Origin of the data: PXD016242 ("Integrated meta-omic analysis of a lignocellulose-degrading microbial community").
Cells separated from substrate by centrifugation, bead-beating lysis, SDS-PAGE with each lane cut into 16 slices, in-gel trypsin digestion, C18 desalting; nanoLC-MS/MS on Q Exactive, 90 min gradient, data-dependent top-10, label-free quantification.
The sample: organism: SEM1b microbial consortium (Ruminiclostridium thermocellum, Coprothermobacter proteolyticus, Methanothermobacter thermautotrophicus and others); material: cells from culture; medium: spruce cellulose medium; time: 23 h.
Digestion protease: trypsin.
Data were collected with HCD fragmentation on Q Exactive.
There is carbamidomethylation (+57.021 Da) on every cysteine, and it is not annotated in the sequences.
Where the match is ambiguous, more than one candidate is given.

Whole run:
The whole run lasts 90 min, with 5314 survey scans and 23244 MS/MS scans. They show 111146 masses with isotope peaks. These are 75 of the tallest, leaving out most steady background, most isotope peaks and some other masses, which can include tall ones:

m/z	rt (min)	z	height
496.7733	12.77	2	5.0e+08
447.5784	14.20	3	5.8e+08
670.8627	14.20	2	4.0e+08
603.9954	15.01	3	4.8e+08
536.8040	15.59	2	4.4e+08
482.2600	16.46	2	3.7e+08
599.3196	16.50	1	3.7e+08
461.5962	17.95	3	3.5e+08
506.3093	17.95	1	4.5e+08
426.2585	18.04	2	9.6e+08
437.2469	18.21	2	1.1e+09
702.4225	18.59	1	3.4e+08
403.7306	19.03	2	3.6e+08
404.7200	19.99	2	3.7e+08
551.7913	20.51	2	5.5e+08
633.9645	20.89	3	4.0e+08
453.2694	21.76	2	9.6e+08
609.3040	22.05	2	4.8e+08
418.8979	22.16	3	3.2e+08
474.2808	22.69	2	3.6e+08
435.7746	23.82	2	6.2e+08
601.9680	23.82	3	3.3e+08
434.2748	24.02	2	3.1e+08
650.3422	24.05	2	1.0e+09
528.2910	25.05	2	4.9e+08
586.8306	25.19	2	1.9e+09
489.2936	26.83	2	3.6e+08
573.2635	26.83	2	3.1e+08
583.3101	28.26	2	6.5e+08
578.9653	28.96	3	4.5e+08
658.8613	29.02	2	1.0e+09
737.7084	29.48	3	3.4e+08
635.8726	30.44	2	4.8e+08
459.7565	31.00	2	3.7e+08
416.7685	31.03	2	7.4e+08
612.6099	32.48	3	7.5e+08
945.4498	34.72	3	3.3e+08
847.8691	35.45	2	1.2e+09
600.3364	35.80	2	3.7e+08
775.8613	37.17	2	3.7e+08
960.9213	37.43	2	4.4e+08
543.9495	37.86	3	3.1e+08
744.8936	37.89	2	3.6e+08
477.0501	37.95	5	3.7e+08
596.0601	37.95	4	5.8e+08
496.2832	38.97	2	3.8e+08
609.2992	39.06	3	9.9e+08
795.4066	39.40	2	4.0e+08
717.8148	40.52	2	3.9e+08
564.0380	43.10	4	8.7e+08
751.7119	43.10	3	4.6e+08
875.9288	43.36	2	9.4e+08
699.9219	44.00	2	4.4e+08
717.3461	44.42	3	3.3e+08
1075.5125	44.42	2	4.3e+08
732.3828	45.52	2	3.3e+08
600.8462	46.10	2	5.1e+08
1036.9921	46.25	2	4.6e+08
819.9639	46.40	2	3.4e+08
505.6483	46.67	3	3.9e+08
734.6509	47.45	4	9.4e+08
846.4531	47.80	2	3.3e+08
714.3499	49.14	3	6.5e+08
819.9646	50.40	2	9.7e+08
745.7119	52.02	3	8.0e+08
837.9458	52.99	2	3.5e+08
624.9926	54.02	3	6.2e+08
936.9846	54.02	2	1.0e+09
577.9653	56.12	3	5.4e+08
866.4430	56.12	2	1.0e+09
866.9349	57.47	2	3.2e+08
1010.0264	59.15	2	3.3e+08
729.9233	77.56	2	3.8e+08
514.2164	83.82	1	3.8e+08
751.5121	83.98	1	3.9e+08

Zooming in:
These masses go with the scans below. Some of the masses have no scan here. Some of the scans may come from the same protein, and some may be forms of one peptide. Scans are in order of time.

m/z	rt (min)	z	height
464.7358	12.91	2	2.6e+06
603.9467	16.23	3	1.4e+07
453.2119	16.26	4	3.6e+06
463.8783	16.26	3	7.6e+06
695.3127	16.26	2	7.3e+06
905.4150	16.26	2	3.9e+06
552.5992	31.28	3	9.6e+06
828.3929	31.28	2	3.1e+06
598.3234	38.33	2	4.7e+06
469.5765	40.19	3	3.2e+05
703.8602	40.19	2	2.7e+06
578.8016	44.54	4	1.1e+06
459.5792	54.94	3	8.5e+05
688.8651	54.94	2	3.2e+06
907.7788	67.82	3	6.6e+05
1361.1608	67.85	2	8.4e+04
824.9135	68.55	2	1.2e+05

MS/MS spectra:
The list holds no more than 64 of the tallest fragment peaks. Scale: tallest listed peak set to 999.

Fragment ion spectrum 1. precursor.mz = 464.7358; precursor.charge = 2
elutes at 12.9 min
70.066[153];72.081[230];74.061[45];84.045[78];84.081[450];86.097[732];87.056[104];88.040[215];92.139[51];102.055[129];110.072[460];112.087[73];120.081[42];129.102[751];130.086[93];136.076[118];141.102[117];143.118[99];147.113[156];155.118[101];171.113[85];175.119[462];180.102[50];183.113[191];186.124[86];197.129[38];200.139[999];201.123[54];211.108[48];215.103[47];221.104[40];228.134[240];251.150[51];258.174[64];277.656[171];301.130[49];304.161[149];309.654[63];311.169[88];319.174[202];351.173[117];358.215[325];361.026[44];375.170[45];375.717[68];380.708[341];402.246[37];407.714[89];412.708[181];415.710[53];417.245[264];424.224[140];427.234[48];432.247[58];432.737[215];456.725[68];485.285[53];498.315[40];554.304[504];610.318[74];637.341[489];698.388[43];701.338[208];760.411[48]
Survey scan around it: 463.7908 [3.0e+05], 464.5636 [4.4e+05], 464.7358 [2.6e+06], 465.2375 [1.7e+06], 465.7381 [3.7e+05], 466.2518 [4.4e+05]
Identified fragments: 84.045 -> imm E-H2O; 86.097 -> imm L/I; 87.056 -> a_1; 102.055 -> imm E; 110.072 -> imm H; 112.087 -> imm R-NH3; 175.119 -> y_1; 200.139 -> a_2; 211.108 -> b_2-NH3; 228.134 -> b_2; 251.150 -> int. HI; 277.656 -> y_4^2; 304.161 -> y_2; 311.169 -> b_3-CH4SO; 319.174 -> y_5-CH4SO^2; 351.173 -> y_5^2; 375.170 -> b_3; 375.717 -> y_6-CH4SO^2; 407.714 -> y_6^2; 417.245 -> y_3; 432.737 -> p-CH4SO^2; 554.304 -> y_4; 637.341 -> y_5-CH4SO; 701.338 -> y_5
Peptide call: NLM(ox)HIER
How sure: high, 90%
From: Anthranilate synthase component 1 (trpE, A3DDT0, Acetivibrio thermocellus)

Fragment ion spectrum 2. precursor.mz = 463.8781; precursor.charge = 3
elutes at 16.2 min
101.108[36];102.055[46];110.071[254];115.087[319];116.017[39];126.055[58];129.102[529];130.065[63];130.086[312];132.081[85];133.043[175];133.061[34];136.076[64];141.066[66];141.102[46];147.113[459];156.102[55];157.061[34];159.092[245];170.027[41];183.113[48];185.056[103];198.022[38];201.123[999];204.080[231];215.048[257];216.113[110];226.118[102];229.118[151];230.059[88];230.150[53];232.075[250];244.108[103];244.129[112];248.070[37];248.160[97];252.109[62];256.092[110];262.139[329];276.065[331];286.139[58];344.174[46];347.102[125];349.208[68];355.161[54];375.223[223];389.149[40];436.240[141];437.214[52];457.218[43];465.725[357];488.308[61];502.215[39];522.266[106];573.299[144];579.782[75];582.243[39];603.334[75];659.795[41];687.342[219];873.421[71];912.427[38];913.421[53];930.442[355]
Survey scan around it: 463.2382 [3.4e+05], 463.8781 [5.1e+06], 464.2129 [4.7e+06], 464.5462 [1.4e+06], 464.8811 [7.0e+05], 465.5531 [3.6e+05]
Identified fragments: 101.108 -> imm K; 110.071 -> imm H; 129.102 -> y_1-H2O; 130.086 -> y_1-NH3; 133.043 -> imm C(cam); 147.113 -> y_1; 159.092 -> imm W; 201.123 -> int. DI-CO; 204.080 -> a_2; 216.113 -> int. GW-CO; 229.118 -> int. DI; 230.150 -> y_2-H2O; 232.075 -> b_2; 244.108 -> int. GW; 248.070 -> int. CD-CO; 248.160 -> y_2; 252.109 -> int. NH; 276.065 -> int. CD; 286.139 -> int. DIG; 344.174 -> y_6^2; 347.102 -> b_3; 349.208 -> y_3; 389.149 -> int. CDI; 436.240 -> y_4; 437.214 -> y_7^2; 465.725 -> y_8^2; 522.266 -> y_9^2; 573.299 -> y_5; 579.782 -> y_10^2; 659.795 -> y_11^2; 687.342 -> y_6; 873.421 -> y_7; 912.427 -> y_8-H2O; 913.421 -> y_8-NH3; 930.442 -> y_8
Peptide call: ACDIGWNHSTTK
How sure: very high, 99%
From: DUF1911 domain-containing protein (Cthe_2018, A3DH01, Acetivibrio thermocellus)

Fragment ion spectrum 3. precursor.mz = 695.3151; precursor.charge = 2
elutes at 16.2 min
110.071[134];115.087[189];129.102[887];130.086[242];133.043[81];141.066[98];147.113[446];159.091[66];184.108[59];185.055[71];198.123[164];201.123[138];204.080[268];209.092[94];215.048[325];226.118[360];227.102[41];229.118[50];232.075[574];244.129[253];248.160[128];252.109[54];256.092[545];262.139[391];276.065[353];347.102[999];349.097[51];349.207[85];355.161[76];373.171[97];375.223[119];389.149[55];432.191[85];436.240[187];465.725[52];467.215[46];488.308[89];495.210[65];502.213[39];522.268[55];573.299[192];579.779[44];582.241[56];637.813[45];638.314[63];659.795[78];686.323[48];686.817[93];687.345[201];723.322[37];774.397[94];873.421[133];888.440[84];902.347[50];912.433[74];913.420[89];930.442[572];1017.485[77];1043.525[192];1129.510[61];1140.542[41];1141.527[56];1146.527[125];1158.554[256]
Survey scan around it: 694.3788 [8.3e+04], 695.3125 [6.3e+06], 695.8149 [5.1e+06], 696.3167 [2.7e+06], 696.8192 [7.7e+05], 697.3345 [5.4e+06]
Same neutral mass as scan 2, at another charge and at about the same time. The peaks in common include that scan's y_5, y_6, y_7, y_8, y_8^2, y_9^2, y_10^2 and y_11^2.
Identified fragments: 110.071 -> imm H; 129.102 -> y_1-H2O; 130.086 -> y_1-NH3; 133.043 -> imm C(cam); 147.113 -> y_1; 159.091 -> imm W; 201.123 -> int. DI-CO; 204.080 -> a_2; 229.118 -> int. DI; 232.075 -> b_2; 248.160 -> y_2; 252.109 -> int. NH; 276.065 -> int. CD; 347.102 -> b_3; 349.207 -> y_3; 389.149 -> int. CDI; 436.240 -> y_4; 465.725 -> y_8^2; 495.210 -> int. GWNH; 522.268 -> y_9^2; 573.299 -> y_5; 579.779 -> y_10^2; 659.795 -> y_11^2; 687.345 -> y_6; 873.421 -> y_7; 912.433 -> y_8-H2O; 913.420 -> y_8-NH3; 930.442 -> y_8; 1043.525 -> y_9; 1140.542 -> y_10-H2O; 1141.527 -> y_10-NH3; 1158.554 -> y_10
Peptide call: ACDIGWNHSTTK
How sure: very high, 99%
From: DUF1911 domain-containing protein (Cthe_2018, A3DH01, Acetivibrio thermocellus)

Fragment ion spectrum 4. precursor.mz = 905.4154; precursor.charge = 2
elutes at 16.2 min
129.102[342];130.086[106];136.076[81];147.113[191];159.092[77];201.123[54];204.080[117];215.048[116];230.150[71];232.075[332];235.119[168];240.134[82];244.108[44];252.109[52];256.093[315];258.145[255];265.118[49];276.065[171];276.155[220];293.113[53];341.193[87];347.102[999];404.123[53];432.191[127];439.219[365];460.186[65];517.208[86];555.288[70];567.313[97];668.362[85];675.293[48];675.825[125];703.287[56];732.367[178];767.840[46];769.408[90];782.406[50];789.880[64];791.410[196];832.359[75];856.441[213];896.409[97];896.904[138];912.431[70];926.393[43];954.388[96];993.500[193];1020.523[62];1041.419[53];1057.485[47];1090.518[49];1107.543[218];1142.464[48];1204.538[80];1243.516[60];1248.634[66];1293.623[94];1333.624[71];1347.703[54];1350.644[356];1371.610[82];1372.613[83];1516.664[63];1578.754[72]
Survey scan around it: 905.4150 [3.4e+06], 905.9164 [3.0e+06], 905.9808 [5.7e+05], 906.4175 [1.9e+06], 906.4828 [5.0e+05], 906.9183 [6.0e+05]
Relative to scan 3, this peptide measures about 420.20 Da heavier. The peaks in common include that scan's b_2, b_3 and y_1. Shifted by that mass: that scan's y_2 to 668.362 (y_5 here), y_3 to 769.408 (y_6 here), y_4 to 856.441 (y_7 here), y_5 to 993.500 (y_8 here), y_6 to 1107.543 (y_9 here).
Identified fragments: 129.102 -> y_1-H2O; 130.086 -> y_1-NH3; 136.076 -> imm Y; 147.113 -> y_1; 159.092 -> imm W; 204.080 -> a_2; 230.150 -> int. TK; 232.075 -> b_2; 244.108 -> int. GW; 252.109 -> int. NH; 258.145 -> y_2-H2O; 265.118 -> int. YE-CO; 276.065 -> int. CD; 276.155 -> y_2; 293.113 -> int. YE; 347.102 -> b_3; 432.191 -> a_4; 439.219 -> y_3; 460.186 -> b_4; 517.208 -> b_5; 567.313 -> y_4; 668.362 -> y_5; 675.293 -> a_6; 675.825 -> y_11^2; 703.287 -> b_6; 732.367 -> y_12^2; 767.840 -> b_13^2; 769.408 -> y_6; 789.880 -> y_13^2; 832.359 -> b_14^2; 856.441 -> y_7; 896.409 -> p-H2O^2; 896.904 -> p-NH3^2; 926.393 -> a_8; 954.388 -> b_8; 993.500 -> y_8; 1041.419 -> b_9; 1090.518 -> y_9-NH3; 1107.543 -> y_9; 1142.464 -> b_10; 1243.516 -> b_11; 1293.623 -> y_10; 1333.624 -> y_11-NH3; 1350.644 -> y_11; 1371.610 -> b_12; 1372.613 -> b_12 iso1; 1516.664 -> b_13-H2O; 1578.754 -> y_13
Peptide call: ACDIGWNHSTTKYEK
How sure: very high, 99%
From: DUF1911 domain-containing protein (Cthe_2018, A3DH01, Acetivibrio thermocellus)

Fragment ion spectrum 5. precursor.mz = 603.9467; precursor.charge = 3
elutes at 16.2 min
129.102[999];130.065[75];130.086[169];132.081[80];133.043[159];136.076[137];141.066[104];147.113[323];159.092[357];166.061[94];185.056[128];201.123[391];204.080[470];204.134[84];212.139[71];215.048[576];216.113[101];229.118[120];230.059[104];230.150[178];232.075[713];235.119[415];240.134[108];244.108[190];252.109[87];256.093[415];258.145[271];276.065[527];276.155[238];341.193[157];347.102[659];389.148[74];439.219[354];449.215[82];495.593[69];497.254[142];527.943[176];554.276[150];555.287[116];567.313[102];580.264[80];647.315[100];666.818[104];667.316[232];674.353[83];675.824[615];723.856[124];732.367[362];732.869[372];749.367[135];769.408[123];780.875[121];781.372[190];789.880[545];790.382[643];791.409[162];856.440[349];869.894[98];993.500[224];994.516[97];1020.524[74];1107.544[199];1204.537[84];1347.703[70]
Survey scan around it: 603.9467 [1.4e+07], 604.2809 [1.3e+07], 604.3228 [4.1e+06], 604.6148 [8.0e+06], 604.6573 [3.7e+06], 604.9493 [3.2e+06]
The same neutral mass as scan 4, in a different charge state and at about the same time. The peaks in common include scan 4's y_4, y_6, y_7, y_8, y_9, y_11^2, y_12^2 and y_13^2.
Identified fragments: 129.102 -> y_1-H2O; 130.086 -> y_1-NH3; 133.043 -> imm C(cam); 136.076 -> imm Y; 147.113 -> y_1; 159.092 -> imm W; 201.123 -> int. DI-CO; 204.080 -> a_2; 212.139 -> int. TK-H2O; 216.113 -> int. GW-CO; 229.118 -> int. DI; 230.150 -> int. TK; 232.075 -> b_2; 244.108 -> int. GW; 252.109 -> int. NH; 258.145 -> y_2-H2O; 276.065 -> int. CD; 276.155 -> y_2; 347.102 -> b_3; 389.148 -> int. CDI; 439.219 -> y_3; 497.254 -> y_8^2; 554.276 -> y_9^2; 567.313 -> y_4; 580.264 -> y_14^3; 647.315 -> y_10^2; 666.818 -> y_11-H2O^2; 667.316 -> y_11-NH3^2; 675.824 -> y_11^2; 723.856 -> y_12-NH3^2; 732.367 -> y_12^2; 732.869 -> y_12^2 iso1; 769.408 -> y_6; 780.875 -> y_13-H2O^2; 781.372 -> y_13-NH3^2; 789.880 -> y_13^2; 790.382 -> y_13^2 iso1; 856.440 -> y_7; 869.894 -> y_14^2; 993.500 -> y_8; 1107.544 -> y_9
Peptide call: ACDIGWNHSTTKYEK
How sure: very high, 99%
From: DUF1911 domain-containing protein (Cthe_2018, A3DH01, Acetivibrio thermocellus)

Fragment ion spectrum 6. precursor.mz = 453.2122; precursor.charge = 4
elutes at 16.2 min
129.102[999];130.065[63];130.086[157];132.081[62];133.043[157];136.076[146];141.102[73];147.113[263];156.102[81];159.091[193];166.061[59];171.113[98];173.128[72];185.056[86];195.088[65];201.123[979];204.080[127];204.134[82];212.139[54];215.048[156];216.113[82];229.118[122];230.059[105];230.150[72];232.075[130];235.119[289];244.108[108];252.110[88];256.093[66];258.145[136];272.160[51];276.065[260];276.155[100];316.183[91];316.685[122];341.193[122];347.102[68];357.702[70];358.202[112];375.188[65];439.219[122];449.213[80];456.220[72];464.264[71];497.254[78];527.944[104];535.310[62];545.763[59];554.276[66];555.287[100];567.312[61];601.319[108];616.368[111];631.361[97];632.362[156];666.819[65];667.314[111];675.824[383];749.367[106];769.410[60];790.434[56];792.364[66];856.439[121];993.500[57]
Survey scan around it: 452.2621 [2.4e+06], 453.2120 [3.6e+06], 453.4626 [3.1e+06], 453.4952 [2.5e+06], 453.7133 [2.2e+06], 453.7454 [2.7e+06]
Same neutral mass as scan 5, in a different charge state and at about the same time. The peaks in common include scan 5's y_3, y_4, y_6, y_7, y_8, y_8^2, y_9^2 and y_11^2.
Identified fragments: 129.102 -> y_1-H2O; 130.086 -> y_1-NH3; 133.043 -> imm C(cam); 136.076 -> imm Y; 147.113 -> y_1; 159.091 -> imm W; 204.080 -> a_2; 232.075 -> b_2; 258.145 -> y_2-H2O; 276.155 -> y_2; 347.102 -> b_3; 439.219 -> y_3; 497.254 -> y_8^2; 545.763 -> y_9-NH3^2; 554.276 -> y_9^2; 567.312 -> y_4; 666.819 -> y_11-H2O^2; 667.314 -> y_11-NH3^2; 675.824 -> y_11^2; 769.410 -> y_6; 856.439 -> y_7; 993.500 -> y_8
Peptide call: ACDIGWNHSTTKYEK
How sure: very high, 99%
From: DUF1911 domain-containing protein (Cthe_2018, A3DH01, Acetivibrio thermocellus)

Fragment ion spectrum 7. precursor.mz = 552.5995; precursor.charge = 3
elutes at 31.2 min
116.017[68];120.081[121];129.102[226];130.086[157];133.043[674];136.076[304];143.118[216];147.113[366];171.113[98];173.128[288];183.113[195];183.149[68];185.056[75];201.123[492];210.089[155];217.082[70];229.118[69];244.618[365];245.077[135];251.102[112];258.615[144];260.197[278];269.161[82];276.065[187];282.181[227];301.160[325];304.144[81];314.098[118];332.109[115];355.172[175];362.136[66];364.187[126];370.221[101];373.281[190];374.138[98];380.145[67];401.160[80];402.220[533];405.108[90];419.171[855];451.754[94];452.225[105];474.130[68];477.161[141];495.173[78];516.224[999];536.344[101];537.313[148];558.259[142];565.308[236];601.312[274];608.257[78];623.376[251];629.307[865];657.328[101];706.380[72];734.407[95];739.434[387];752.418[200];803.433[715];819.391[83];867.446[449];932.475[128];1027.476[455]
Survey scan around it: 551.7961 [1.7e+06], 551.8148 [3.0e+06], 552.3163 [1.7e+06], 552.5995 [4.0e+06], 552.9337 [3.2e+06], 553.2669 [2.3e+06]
Identified fragments: 129.102 -> y_1-H2O; 130.086 -> y_1-NH3; 133.043 -> imm C(cam); 136.076 -> imm Y; 147.113 -> y_1; 210.089 -> b_3^2; 217.082 -> int. ES; 245.077 -> int. DE; 251.102 -> int. SY; 258.615 -> b_4^2; 260.197 -> y_2; 276.065 -> int. CD; 304.144 -> b_2; 314.098 -> int. DES-H2O; 332.109 -> int. DES; 355.172 -> b_3-CH4SO; 362.136 -> int. ESY-H2O; 364.187 -> int. SYL; 373.281 -> y_3; 380.145 -> int. ESY; 401.160 -> b_3-H2O; 405.108 -> int. CDE; 419.171 -> b_3; 452.225 -> b_4-CH4SO; 495.173 -> int. DESY; 516.224 -> b_4; 536.344 -> y_4; 565.308 -> b_5-CH4SO; 601.312 -> a_5; 623.376 -> y_5; 629.307 -> b_5; 734.407 -> y_6-H2O; 752.418 -> y_6; 867.446 -> y_7; 1027.476 -> y_8
Peptide call: M(ox)RDPLCDESYLLK
How sure: very high, 99%
From: DUF1911 domain-containing protein (Cthe_2018, A3DH01, Acetivibrio thermocellus)

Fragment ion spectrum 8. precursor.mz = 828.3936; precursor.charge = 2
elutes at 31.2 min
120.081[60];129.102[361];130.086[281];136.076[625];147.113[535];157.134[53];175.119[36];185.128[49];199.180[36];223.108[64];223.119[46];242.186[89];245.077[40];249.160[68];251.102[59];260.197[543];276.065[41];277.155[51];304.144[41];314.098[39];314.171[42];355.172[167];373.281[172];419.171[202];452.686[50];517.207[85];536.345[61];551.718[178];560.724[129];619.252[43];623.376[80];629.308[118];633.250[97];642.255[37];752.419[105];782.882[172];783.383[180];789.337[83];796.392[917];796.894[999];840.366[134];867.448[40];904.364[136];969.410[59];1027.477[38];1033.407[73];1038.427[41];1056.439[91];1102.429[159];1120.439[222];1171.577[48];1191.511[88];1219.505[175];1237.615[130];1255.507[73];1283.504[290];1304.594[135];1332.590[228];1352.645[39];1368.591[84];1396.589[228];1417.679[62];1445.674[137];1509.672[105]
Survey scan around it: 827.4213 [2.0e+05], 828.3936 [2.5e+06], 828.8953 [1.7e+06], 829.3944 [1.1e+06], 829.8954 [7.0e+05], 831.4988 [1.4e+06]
Same neutral mass as scan 7, in a different charge state and at about the same time. The peaks in common include scan 7's y_1, y_2, y_3, y_4, y_5, y_6, y_7 and y_8.
Identified fragments: 129.102 -> y_1-H2O; 130.086 -> y_1-NH3; 136.076 -> imm Y; 147.113 -> y_1; 223.108 -> int. SY-CO; 242.186 -> y_2-H2O; 245.077 -> int. DE; 249.160 -> int. YL-CO; 251.102 -> int. SY; 260.197 -> y_2; 276.065 -> int. CD; 277.155 -> int. YL; 304.144 -> b_2; 355.172 -> b_3-CH4SO; 373.281 -> y_3; 419.171 -> b_3; 452.686 -> b_7^2; 517.207 -> b_8^2; 536.345 -> y_4; 551.718 -> b_9-H2O^2; 560.724 -> b_9^2; 623.376 -> y_5; 629.308 -> b_5; 633.250 -> b_10-H2O^2; 642.255 -> b_10^2; 752.419 -> y_6; 789.337 -> b_6; 796.392 -> p-CH4SO^2; 796.894 -> p-CH4SO^2 iso1; 840.366 -> b_7-CH4SO; 867.448 -> y_7; 904.364 -> b_7; 969.410 -> b_8-CH4SO; 1027.477 -> y_8; 1033.407 -> b_8; 1056.439 -> b_9-CH4SO; 1102.429 -> b_9-H2O; 1120.439 -> b_9; 1219.505 -> b_10-CH4SO; 1237.615 -> y_10; 1255.507 -> a_10; 1283.504 -> b_10; 1332.590 -> b_11-CH4SO; 1352.645 -> y_11; 1368.591 -> a_11; 1396.589 -> b_11; 1445.674 -> b_12-CH4SO; 1509.672 -> b_12
Peptide call: M(ox)RDPLCDESYLLK
How sure: very high, 99%
From: DUF1911 domain-containing protein (Cthe_2018, A3DH01, Acetivibrio thermocellus)

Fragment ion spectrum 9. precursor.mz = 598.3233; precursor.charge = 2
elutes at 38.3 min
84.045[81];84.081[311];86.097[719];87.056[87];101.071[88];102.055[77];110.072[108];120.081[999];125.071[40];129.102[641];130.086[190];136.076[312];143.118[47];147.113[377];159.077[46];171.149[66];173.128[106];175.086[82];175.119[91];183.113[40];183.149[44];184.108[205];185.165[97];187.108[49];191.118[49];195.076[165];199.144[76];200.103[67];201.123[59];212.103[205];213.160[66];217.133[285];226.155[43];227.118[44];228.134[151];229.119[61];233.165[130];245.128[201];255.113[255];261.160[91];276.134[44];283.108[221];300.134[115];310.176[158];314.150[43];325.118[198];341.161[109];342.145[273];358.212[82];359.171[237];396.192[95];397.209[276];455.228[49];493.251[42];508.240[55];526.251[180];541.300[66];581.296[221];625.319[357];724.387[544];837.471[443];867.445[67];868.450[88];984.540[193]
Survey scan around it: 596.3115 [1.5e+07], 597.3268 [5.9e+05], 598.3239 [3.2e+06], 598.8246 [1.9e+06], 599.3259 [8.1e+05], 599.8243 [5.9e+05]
Identified fragments: 84.045 -> imm E-H2O; 84.081 -> imm K-NH3; 86.097 -> imm L/I; 87.056 -> a_1; 102.055 -> imm E; 120.081 -> imm F; 129.102 -> y_1-H2O; 130.086 -> y_1-NH3; 136.076 -> imm Y; 147.113 -> y_1; 171.149 -> int. VV-CO; 184.108 -> a_2; 185.165 -> int. LV-CO; 195.076 -> b_2-NH3; 199.144 -> int. VV; 201.123 -> int. VE-CO; 212.103 -> b_2; 213.160 -> int. LV; 217.133 -> int. PF-CO; 229.119 -> int. VE; 233.165 -> int. FL-CO; 245.128 -> int. PF; 261.160 -> int. FL; 310.176 -> y_2; 341.161 -> b_3-H2O; 342.145 -> b_3-NH3; 358.212 -> int. PFL; 359.171 -> b_3; 397.209 -> y_3; 455.228 -> b_4-NH3; 508.240 -> y_4-H2O; 526.251 -> y_4; 541.300 -> y_9^2; 625.319 -> y_5; 724.387 -> y_6; 837.471 -> y_7; 868.450 -> b_8-H2O; 984.540 -> y_8
Peptide call: NPFLVVESYK
How sure: very high, 99%
From: Anthranilate synthase component 1 (trpE, A3DDT0, Acetivibrio thermocellus)

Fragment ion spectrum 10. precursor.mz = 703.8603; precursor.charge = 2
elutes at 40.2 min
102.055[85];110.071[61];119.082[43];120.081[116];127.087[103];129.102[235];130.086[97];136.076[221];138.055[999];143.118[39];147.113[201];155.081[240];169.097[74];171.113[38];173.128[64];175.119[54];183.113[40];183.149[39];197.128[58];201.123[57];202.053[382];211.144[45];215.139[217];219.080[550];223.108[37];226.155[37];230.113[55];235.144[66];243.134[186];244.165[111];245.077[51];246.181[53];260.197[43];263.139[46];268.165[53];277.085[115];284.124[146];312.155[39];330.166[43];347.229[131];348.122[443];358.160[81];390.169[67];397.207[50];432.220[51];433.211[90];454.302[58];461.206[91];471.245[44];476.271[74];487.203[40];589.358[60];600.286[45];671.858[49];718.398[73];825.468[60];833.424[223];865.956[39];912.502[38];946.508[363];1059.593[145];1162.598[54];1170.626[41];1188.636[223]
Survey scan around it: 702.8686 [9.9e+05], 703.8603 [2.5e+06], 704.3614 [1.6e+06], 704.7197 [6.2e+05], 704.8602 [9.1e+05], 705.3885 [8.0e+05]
Identified fragments: 102.055 -> imm E; 129.102 -> y_1-H2O; 130.086 -> y_1-NH3; 147.113 -> y_1; 155.081 -> b_2-CH4SO; 219.080 -> b_2; 246.181 -> y_2; 284.124 -> b_3-CH4SO; 312.155 -> int. ETV-H2O; 330.166 -> int. ETV; 347.229 -> y_3; 348.122 -> b_3; 358.160 -> int. IDE; 390.169 -> int. M(ox)EI; 397.207 -> b_4-CH4SO; 433.211 -> a_4; 461.206 -> b_4; 471.245 -> int. EIID; 476.271 -> y_4; 487.203 -> int. DELE; 589.358 -> y_5; 671.858 -> p-CH4SO^2; 718.398 -> y_6; 833.424 -> y_7; 946.508 -> y_8; 1059.593 -> y_9; 1170.626 -> y_10-H2O; 1188.636 -> y_10
Peptide call: AM(ox)EIIDELETVK
How sure: very high, 99%
From: Anthranilate synthase component 1 (trpE, A3DDT0, Acetivibrio thermocellus)

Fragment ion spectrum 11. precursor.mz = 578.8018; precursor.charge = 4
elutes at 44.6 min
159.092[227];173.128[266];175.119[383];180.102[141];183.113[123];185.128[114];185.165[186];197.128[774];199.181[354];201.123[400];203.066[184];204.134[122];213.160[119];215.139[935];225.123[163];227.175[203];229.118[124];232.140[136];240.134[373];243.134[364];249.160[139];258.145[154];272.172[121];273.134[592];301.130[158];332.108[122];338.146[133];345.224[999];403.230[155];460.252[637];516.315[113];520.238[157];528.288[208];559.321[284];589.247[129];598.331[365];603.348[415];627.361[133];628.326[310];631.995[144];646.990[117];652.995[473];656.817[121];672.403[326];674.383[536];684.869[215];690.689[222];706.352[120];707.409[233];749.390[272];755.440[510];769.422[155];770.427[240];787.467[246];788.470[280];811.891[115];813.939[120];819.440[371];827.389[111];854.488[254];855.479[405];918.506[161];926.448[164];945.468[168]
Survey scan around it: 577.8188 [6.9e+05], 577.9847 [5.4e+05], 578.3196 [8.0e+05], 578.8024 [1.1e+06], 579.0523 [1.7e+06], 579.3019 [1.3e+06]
Identified fragments: 175.119 -> y_1; 215.139 -> a_2; 225.123 -> b_2-H2O; 232.140 -> y_2; 243.134 -> b_2; 332.108 -> int. SDE; 338.146 -> int. AEH; 345.224 -> y_3; 460.252 -> y_4; 528.288 -> y_9^2; 559.321 -> y_5; 628.326 -> y_11^2; 652.995 -> y_17^3; 672.403 -> y_6; 684.869 -> y_12^2; 690.689 -> y_18^3; 749.390 -> y_13^2; 755.440 -> y_7-CH4SO; 811.891 -> b_14-H2O^2; 819.440 -> y_7; 918.506 -> y_8; 926.448 -> b_8-H2O
Peptide call: ELLSDEKEIAEHVM(ox)LVDLGR
How sure: very high, 99%
From: Anthranilate synthase component 1 (trpE, A3DDT0, Acetivibrio thermocellus)

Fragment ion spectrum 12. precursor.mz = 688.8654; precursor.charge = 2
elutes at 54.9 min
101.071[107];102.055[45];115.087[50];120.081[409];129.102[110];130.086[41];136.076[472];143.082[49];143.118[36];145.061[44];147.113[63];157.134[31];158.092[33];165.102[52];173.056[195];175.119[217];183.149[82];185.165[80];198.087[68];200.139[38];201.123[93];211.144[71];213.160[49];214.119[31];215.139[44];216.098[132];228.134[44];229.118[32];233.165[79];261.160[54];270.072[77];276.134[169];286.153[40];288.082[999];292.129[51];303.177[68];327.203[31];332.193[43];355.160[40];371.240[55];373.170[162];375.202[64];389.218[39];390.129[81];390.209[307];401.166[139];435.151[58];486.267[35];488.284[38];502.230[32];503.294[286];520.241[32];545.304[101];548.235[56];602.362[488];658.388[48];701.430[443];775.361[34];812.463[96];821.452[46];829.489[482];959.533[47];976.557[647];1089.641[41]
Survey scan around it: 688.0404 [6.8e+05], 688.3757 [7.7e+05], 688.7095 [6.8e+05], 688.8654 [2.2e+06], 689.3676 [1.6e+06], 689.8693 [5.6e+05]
Identified fragments: 101.071 -> imm Q; 120.081 -> imm F; 145.061 -> a_2; 158.092 -> y_1-NH3; 173.056 -> b_2; 175.119 -> y_1; 185.165 -> int. VL-CO; 198.087 -> int. SQ-H2O; 200.139 -> int. QV-CO; 201.123 -> int. LS; 213.160 -> int. VL; 216.098 -> int. SQ; 228.134 -> int. QV; 229.118 -> int. DI; 233.165 -> int. IF-CO; 261.160 -> int. IF; 270.072 -> b_3-H2O; 276.134 -> int. FQ; 286.153 -> y_2-NH3; 288.082 -> b_3; 303.177 -> y_2; 327.203 -> int. QVV; 373.170 -> a_4; 375.202 -> int. FQV; 389.218 -> int. IFQ; 390.209 -> y_3; 401.166 -> b_4; 486.267 -> y_4-NH3; 488.284 -> int. IFQV; 503.294 -> y_4; 520.241 -> a_5; 548.235 -> b_5; 602.362 -> y_5; 701.430 -> y_6; 775.361 -> b_7; 812.463 -> y_7-NH3; 829.489 -> y_7; 959.533 -> y_8-NH3; 976.557 -> y_8; 1089.641 -> y_9
Peptide call: DGDIFQVVLSQR
How sure: very high, 99%
From: Anthranilate synthase component 1 (trpE, A3DDT0, Acetivibrio thermocellus)

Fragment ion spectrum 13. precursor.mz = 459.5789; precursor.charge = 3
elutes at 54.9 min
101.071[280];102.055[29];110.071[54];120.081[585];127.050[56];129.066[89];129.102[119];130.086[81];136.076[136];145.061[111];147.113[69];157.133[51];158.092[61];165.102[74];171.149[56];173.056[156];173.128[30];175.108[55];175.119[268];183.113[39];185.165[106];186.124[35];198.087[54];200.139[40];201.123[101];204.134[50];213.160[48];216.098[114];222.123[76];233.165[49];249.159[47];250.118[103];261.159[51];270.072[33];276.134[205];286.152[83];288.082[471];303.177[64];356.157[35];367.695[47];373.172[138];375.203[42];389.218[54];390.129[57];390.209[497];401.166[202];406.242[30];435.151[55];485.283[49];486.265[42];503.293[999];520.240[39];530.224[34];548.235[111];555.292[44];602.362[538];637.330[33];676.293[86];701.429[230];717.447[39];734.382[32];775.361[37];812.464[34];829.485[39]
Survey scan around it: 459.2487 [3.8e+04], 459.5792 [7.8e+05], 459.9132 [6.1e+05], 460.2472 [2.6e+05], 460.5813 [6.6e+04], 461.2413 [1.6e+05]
Same neutral mass as scan 12, at another charge and at about the same time. The peaks in common include scan 12's b_7, y_1, y_2, y_3, y_4, y_5, y_6 and y_7.
Identified fragments: 101.071 -> imm Q; 120.081 -> imm F; 145.061 -> a_2; 158.092 -> y_1-NH3; 173.056 -> b_2; 173.128 -> int. LS-CO; 175.119 -> y_1; 183.113 -> int. LS-H2O; 185.165 -> int. VL-CO; 198.087 -> int. SQ-H2O; 201.123 -> int. LS; 213.160 -> int. VL; 216.098 -> int. SQ; 233.165 -> int. IF-CO; 261.159 -> int. IF; 270.072 -> b_3-H2O; 276.134 -> int. FQ; 286.152 -> y_2-NH3; 288.082 -> b_3; 303.177 -> y_2; 373.172 -> a_4; 375.203 -> int. FQV; 389.218 -> int. IFQ; 390.209 -> y_3; 401.166 -> b_4; 406.242 -> y_7-H2O^2; 485.283 -> y_4-H2O; 486.265 -> y_4-NH3; 503.293 -> y_4; 520.240 -> a_5; 530.224 -> b_5-H2O; 548.235 -> b_5; 602.362 -> y_5; 676.293 -> b_6; 701.429 -> y_6; 775.361 -> b_7; 812.464 -> y_7-NH3; 829.485 -> y_7
Peptide call: DGDIFQVVLSQR
How sure: very high, 99%
From: Anthranilate synthase component 1 (trpE, A3DDT0, Acetivibrio thermocellus)

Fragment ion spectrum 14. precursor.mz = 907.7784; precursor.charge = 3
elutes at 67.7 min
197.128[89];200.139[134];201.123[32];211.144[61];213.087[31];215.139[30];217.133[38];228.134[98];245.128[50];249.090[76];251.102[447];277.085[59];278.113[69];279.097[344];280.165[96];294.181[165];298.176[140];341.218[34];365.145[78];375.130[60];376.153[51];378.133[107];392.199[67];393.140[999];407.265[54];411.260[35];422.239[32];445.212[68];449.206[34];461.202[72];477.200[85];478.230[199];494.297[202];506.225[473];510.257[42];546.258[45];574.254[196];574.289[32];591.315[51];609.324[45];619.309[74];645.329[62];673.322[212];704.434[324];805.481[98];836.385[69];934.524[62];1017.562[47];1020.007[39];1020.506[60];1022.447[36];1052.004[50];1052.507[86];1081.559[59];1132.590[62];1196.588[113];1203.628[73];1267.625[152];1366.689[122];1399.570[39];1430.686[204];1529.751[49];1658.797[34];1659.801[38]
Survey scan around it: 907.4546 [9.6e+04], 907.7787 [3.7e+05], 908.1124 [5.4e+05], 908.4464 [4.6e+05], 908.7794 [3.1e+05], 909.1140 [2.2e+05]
Identified fragments: 197.128 -> int. PV; 200.139 -> int. NI-CO; 201.123 -> int. VT; 211.144 -> int. IP; 228.134 -> int. NI; 249.090 -> int. TM(ox); 251.102 -> a_2; 277.085 -> int. M(ox)E; 278.113 -> int. YN; 279.097 -> b_2; 280.165 -> int. PVT-H2O; 294.181 -> y_2; 298.176 -> int. PVT; 341.218 -> int. NII; 365.145 -> a_3; 375.130 -> b_3-H2O; 376.153 -> int. M(ox)EV; 378.133 -> int. TM(ox)E; 393.140 -> b_3; 407.265 -> y_3; 411.260 -> int. IPVT; 445.212 -> int. PVTM(ox); 449.206 -> int. VYAD; 477.200 -> int. VTM(ox)E; 478.230 -> a_4; 494.297 -> y_4; 506.225 -> b_4; 574.254 -> int. PVTM(ox)E; 591.315 -> a_5; 619.309 -> b_5; 673.322 -> int. PVTM(ox)EV; 704.434 -> y_6; 805.481 -> y_7; 934.524 -> y_8; 1017.562 -> y_9-CH4SO; 1020.007 -> y_18-CH4SO^2; 1020.506 -> y_18-CH4SO^2 iso1; 1052.004 -> y_18^2; 1052.507 -> y_18^2 iso1; 1081.559 -> y_9; 1132.590 -> y_10-CH4SO; 1196.588 -> y_10; 1203.628 -> y_11-CH4SO; 1267.625 -> y_11; 1366.689 -> y_12-CH4SO; 1430.686 -> y_12; 1529.751 -> y_13; 1658.797 -> y_14; 1659.801 -> y_14 iso1
Peptide call: DYNIIPVTM(ox)EVYADM(ox)ETPISLFK
How sure: very high, 99%
From: Anthranilate synthase component 1 (trpE, A3DDT0, Acetivibrio thermocellus)

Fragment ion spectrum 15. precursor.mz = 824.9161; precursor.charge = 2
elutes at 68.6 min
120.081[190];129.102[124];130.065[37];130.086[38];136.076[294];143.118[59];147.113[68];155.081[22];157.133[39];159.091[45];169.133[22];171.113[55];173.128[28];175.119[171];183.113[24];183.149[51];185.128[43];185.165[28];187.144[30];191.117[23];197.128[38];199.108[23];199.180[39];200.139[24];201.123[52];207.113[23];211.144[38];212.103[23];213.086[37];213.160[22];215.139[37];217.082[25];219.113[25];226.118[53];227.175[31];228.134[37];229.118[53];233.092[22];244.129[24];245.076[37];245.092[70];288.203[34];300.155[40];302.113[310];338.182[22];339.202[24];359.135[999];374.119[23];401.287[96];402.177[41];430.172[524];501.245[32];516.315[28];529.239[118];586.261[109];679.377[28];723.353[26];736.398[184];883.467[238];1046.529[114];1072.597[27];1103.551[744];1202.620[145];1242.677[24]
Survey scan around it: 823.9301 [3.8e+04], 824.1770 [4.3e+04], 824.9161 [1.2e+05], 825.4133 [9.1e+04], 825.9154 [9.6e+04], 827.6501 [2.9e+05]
Identified fragments: 120.081 -> imm F; 136.076 -> imm Y; 143.118 -> int. AV-CO; 171.113 -> int. AV; 175.119 -> y_1; 199.180 -> int. LI-CO; 201.123 -> int. DL-CO; 227.175 -> int. LI; 228.134 -> int. GAV; 229.118 -> int. DL; 245.092 -> b_2-NH3; 288.203 -> y_2; 302.113 -> b_3-NH3; 359.135 -> b_4-NH3; 401.287 -> y_3; 430.172 -> b_5-NH3; 516.315 -> y_4; 529.239 -> b_6-NH3; 586.261 -> b_7-NH3; 679.377 -> y_5; 736.398 -> y_6; 883.467 -> y_7; 1046.529 -> y_8; 1103.551 -> y_9; 1202.620 -> y_10
Peptide call: FNGGAVGYFGYDLIR
How sure: very high, 99%
From: Anthranilate synthase component 1 (trpE, A3DDT0, Acetivibrio thermocellus)

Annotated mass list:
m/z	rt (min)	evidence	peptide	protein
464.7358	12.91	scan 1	NLM(ox)HIER	trpE
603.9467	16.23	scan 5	ACDIGWNHSTTKYEK	DUF1911 domain-containing protein (A3DH01)
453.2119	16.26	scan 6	ACDIGWNHSTTKYEK	DUF1911 domain-containing protein (A3DH01)
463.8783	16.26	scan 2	ACDIGWNHSTTK	DUF1911 domain-containing protein (A3DH01)
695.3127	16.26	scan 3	ACDIGWNHSTTK	DUF1911 domain-containing protein (A3DH01)
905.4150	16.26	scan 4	ACDIGWNHSTTKYEK	DUF1911 domain-containing protein (A3DH01)
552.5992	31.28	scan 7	M(ox)RDPLCDESYLLK	DUF1911 domain-containing protein (A3DH01)
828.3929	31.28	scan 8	M(ox)RDPLCDESYLLK	DUF1911 domain-containing protein (A3DH01)
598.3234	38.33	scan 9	NPFLVVESYK	trpE
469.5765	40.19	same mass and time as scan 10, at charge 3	AM(ox)EIIDELETVK	trpE
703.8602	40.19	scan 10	AM(ox)EIIDELETVK	trpE
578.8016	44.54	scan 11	ELLSDEKEIAEHVM(ox)LVDLGR	trpE
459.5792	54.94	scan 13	DGDIFQVVLSQR	trpE
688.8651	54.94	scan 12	DGDIFQVVLSQR	trpE
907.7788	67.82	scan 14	DYNIIPVTM(ox)EVYADM(ox)ETPISLFK	trpE
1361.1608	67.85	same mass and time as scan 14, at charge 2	DYNIIPVTM(ox)EVYADM(ox)ETPISLFK	trpE
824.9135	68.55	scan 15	FNGGAVGYFGYDLIR	trpE

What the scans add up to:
- Scans 1, 9, 10, 11, 12, 13, 14 and 15: 7 peptides of Anthranilate synthase component 1 (trpE, A3DDT0, Acetivibrio thermocellus). These scans cover residues 15-37, 66-75, 116-130, 242-253, 328-347, 363-369 and 411-422 of its 494 residues.
- Scans 2, 3, 4, 5, 6, 7 and 8: 3 peptides of DUF1911 domain-containing protein (Cthe_2018, A3DH01, Acetivibrio thermocellus). These scans cover residues 1-13 and 143-157 of its 411 residues.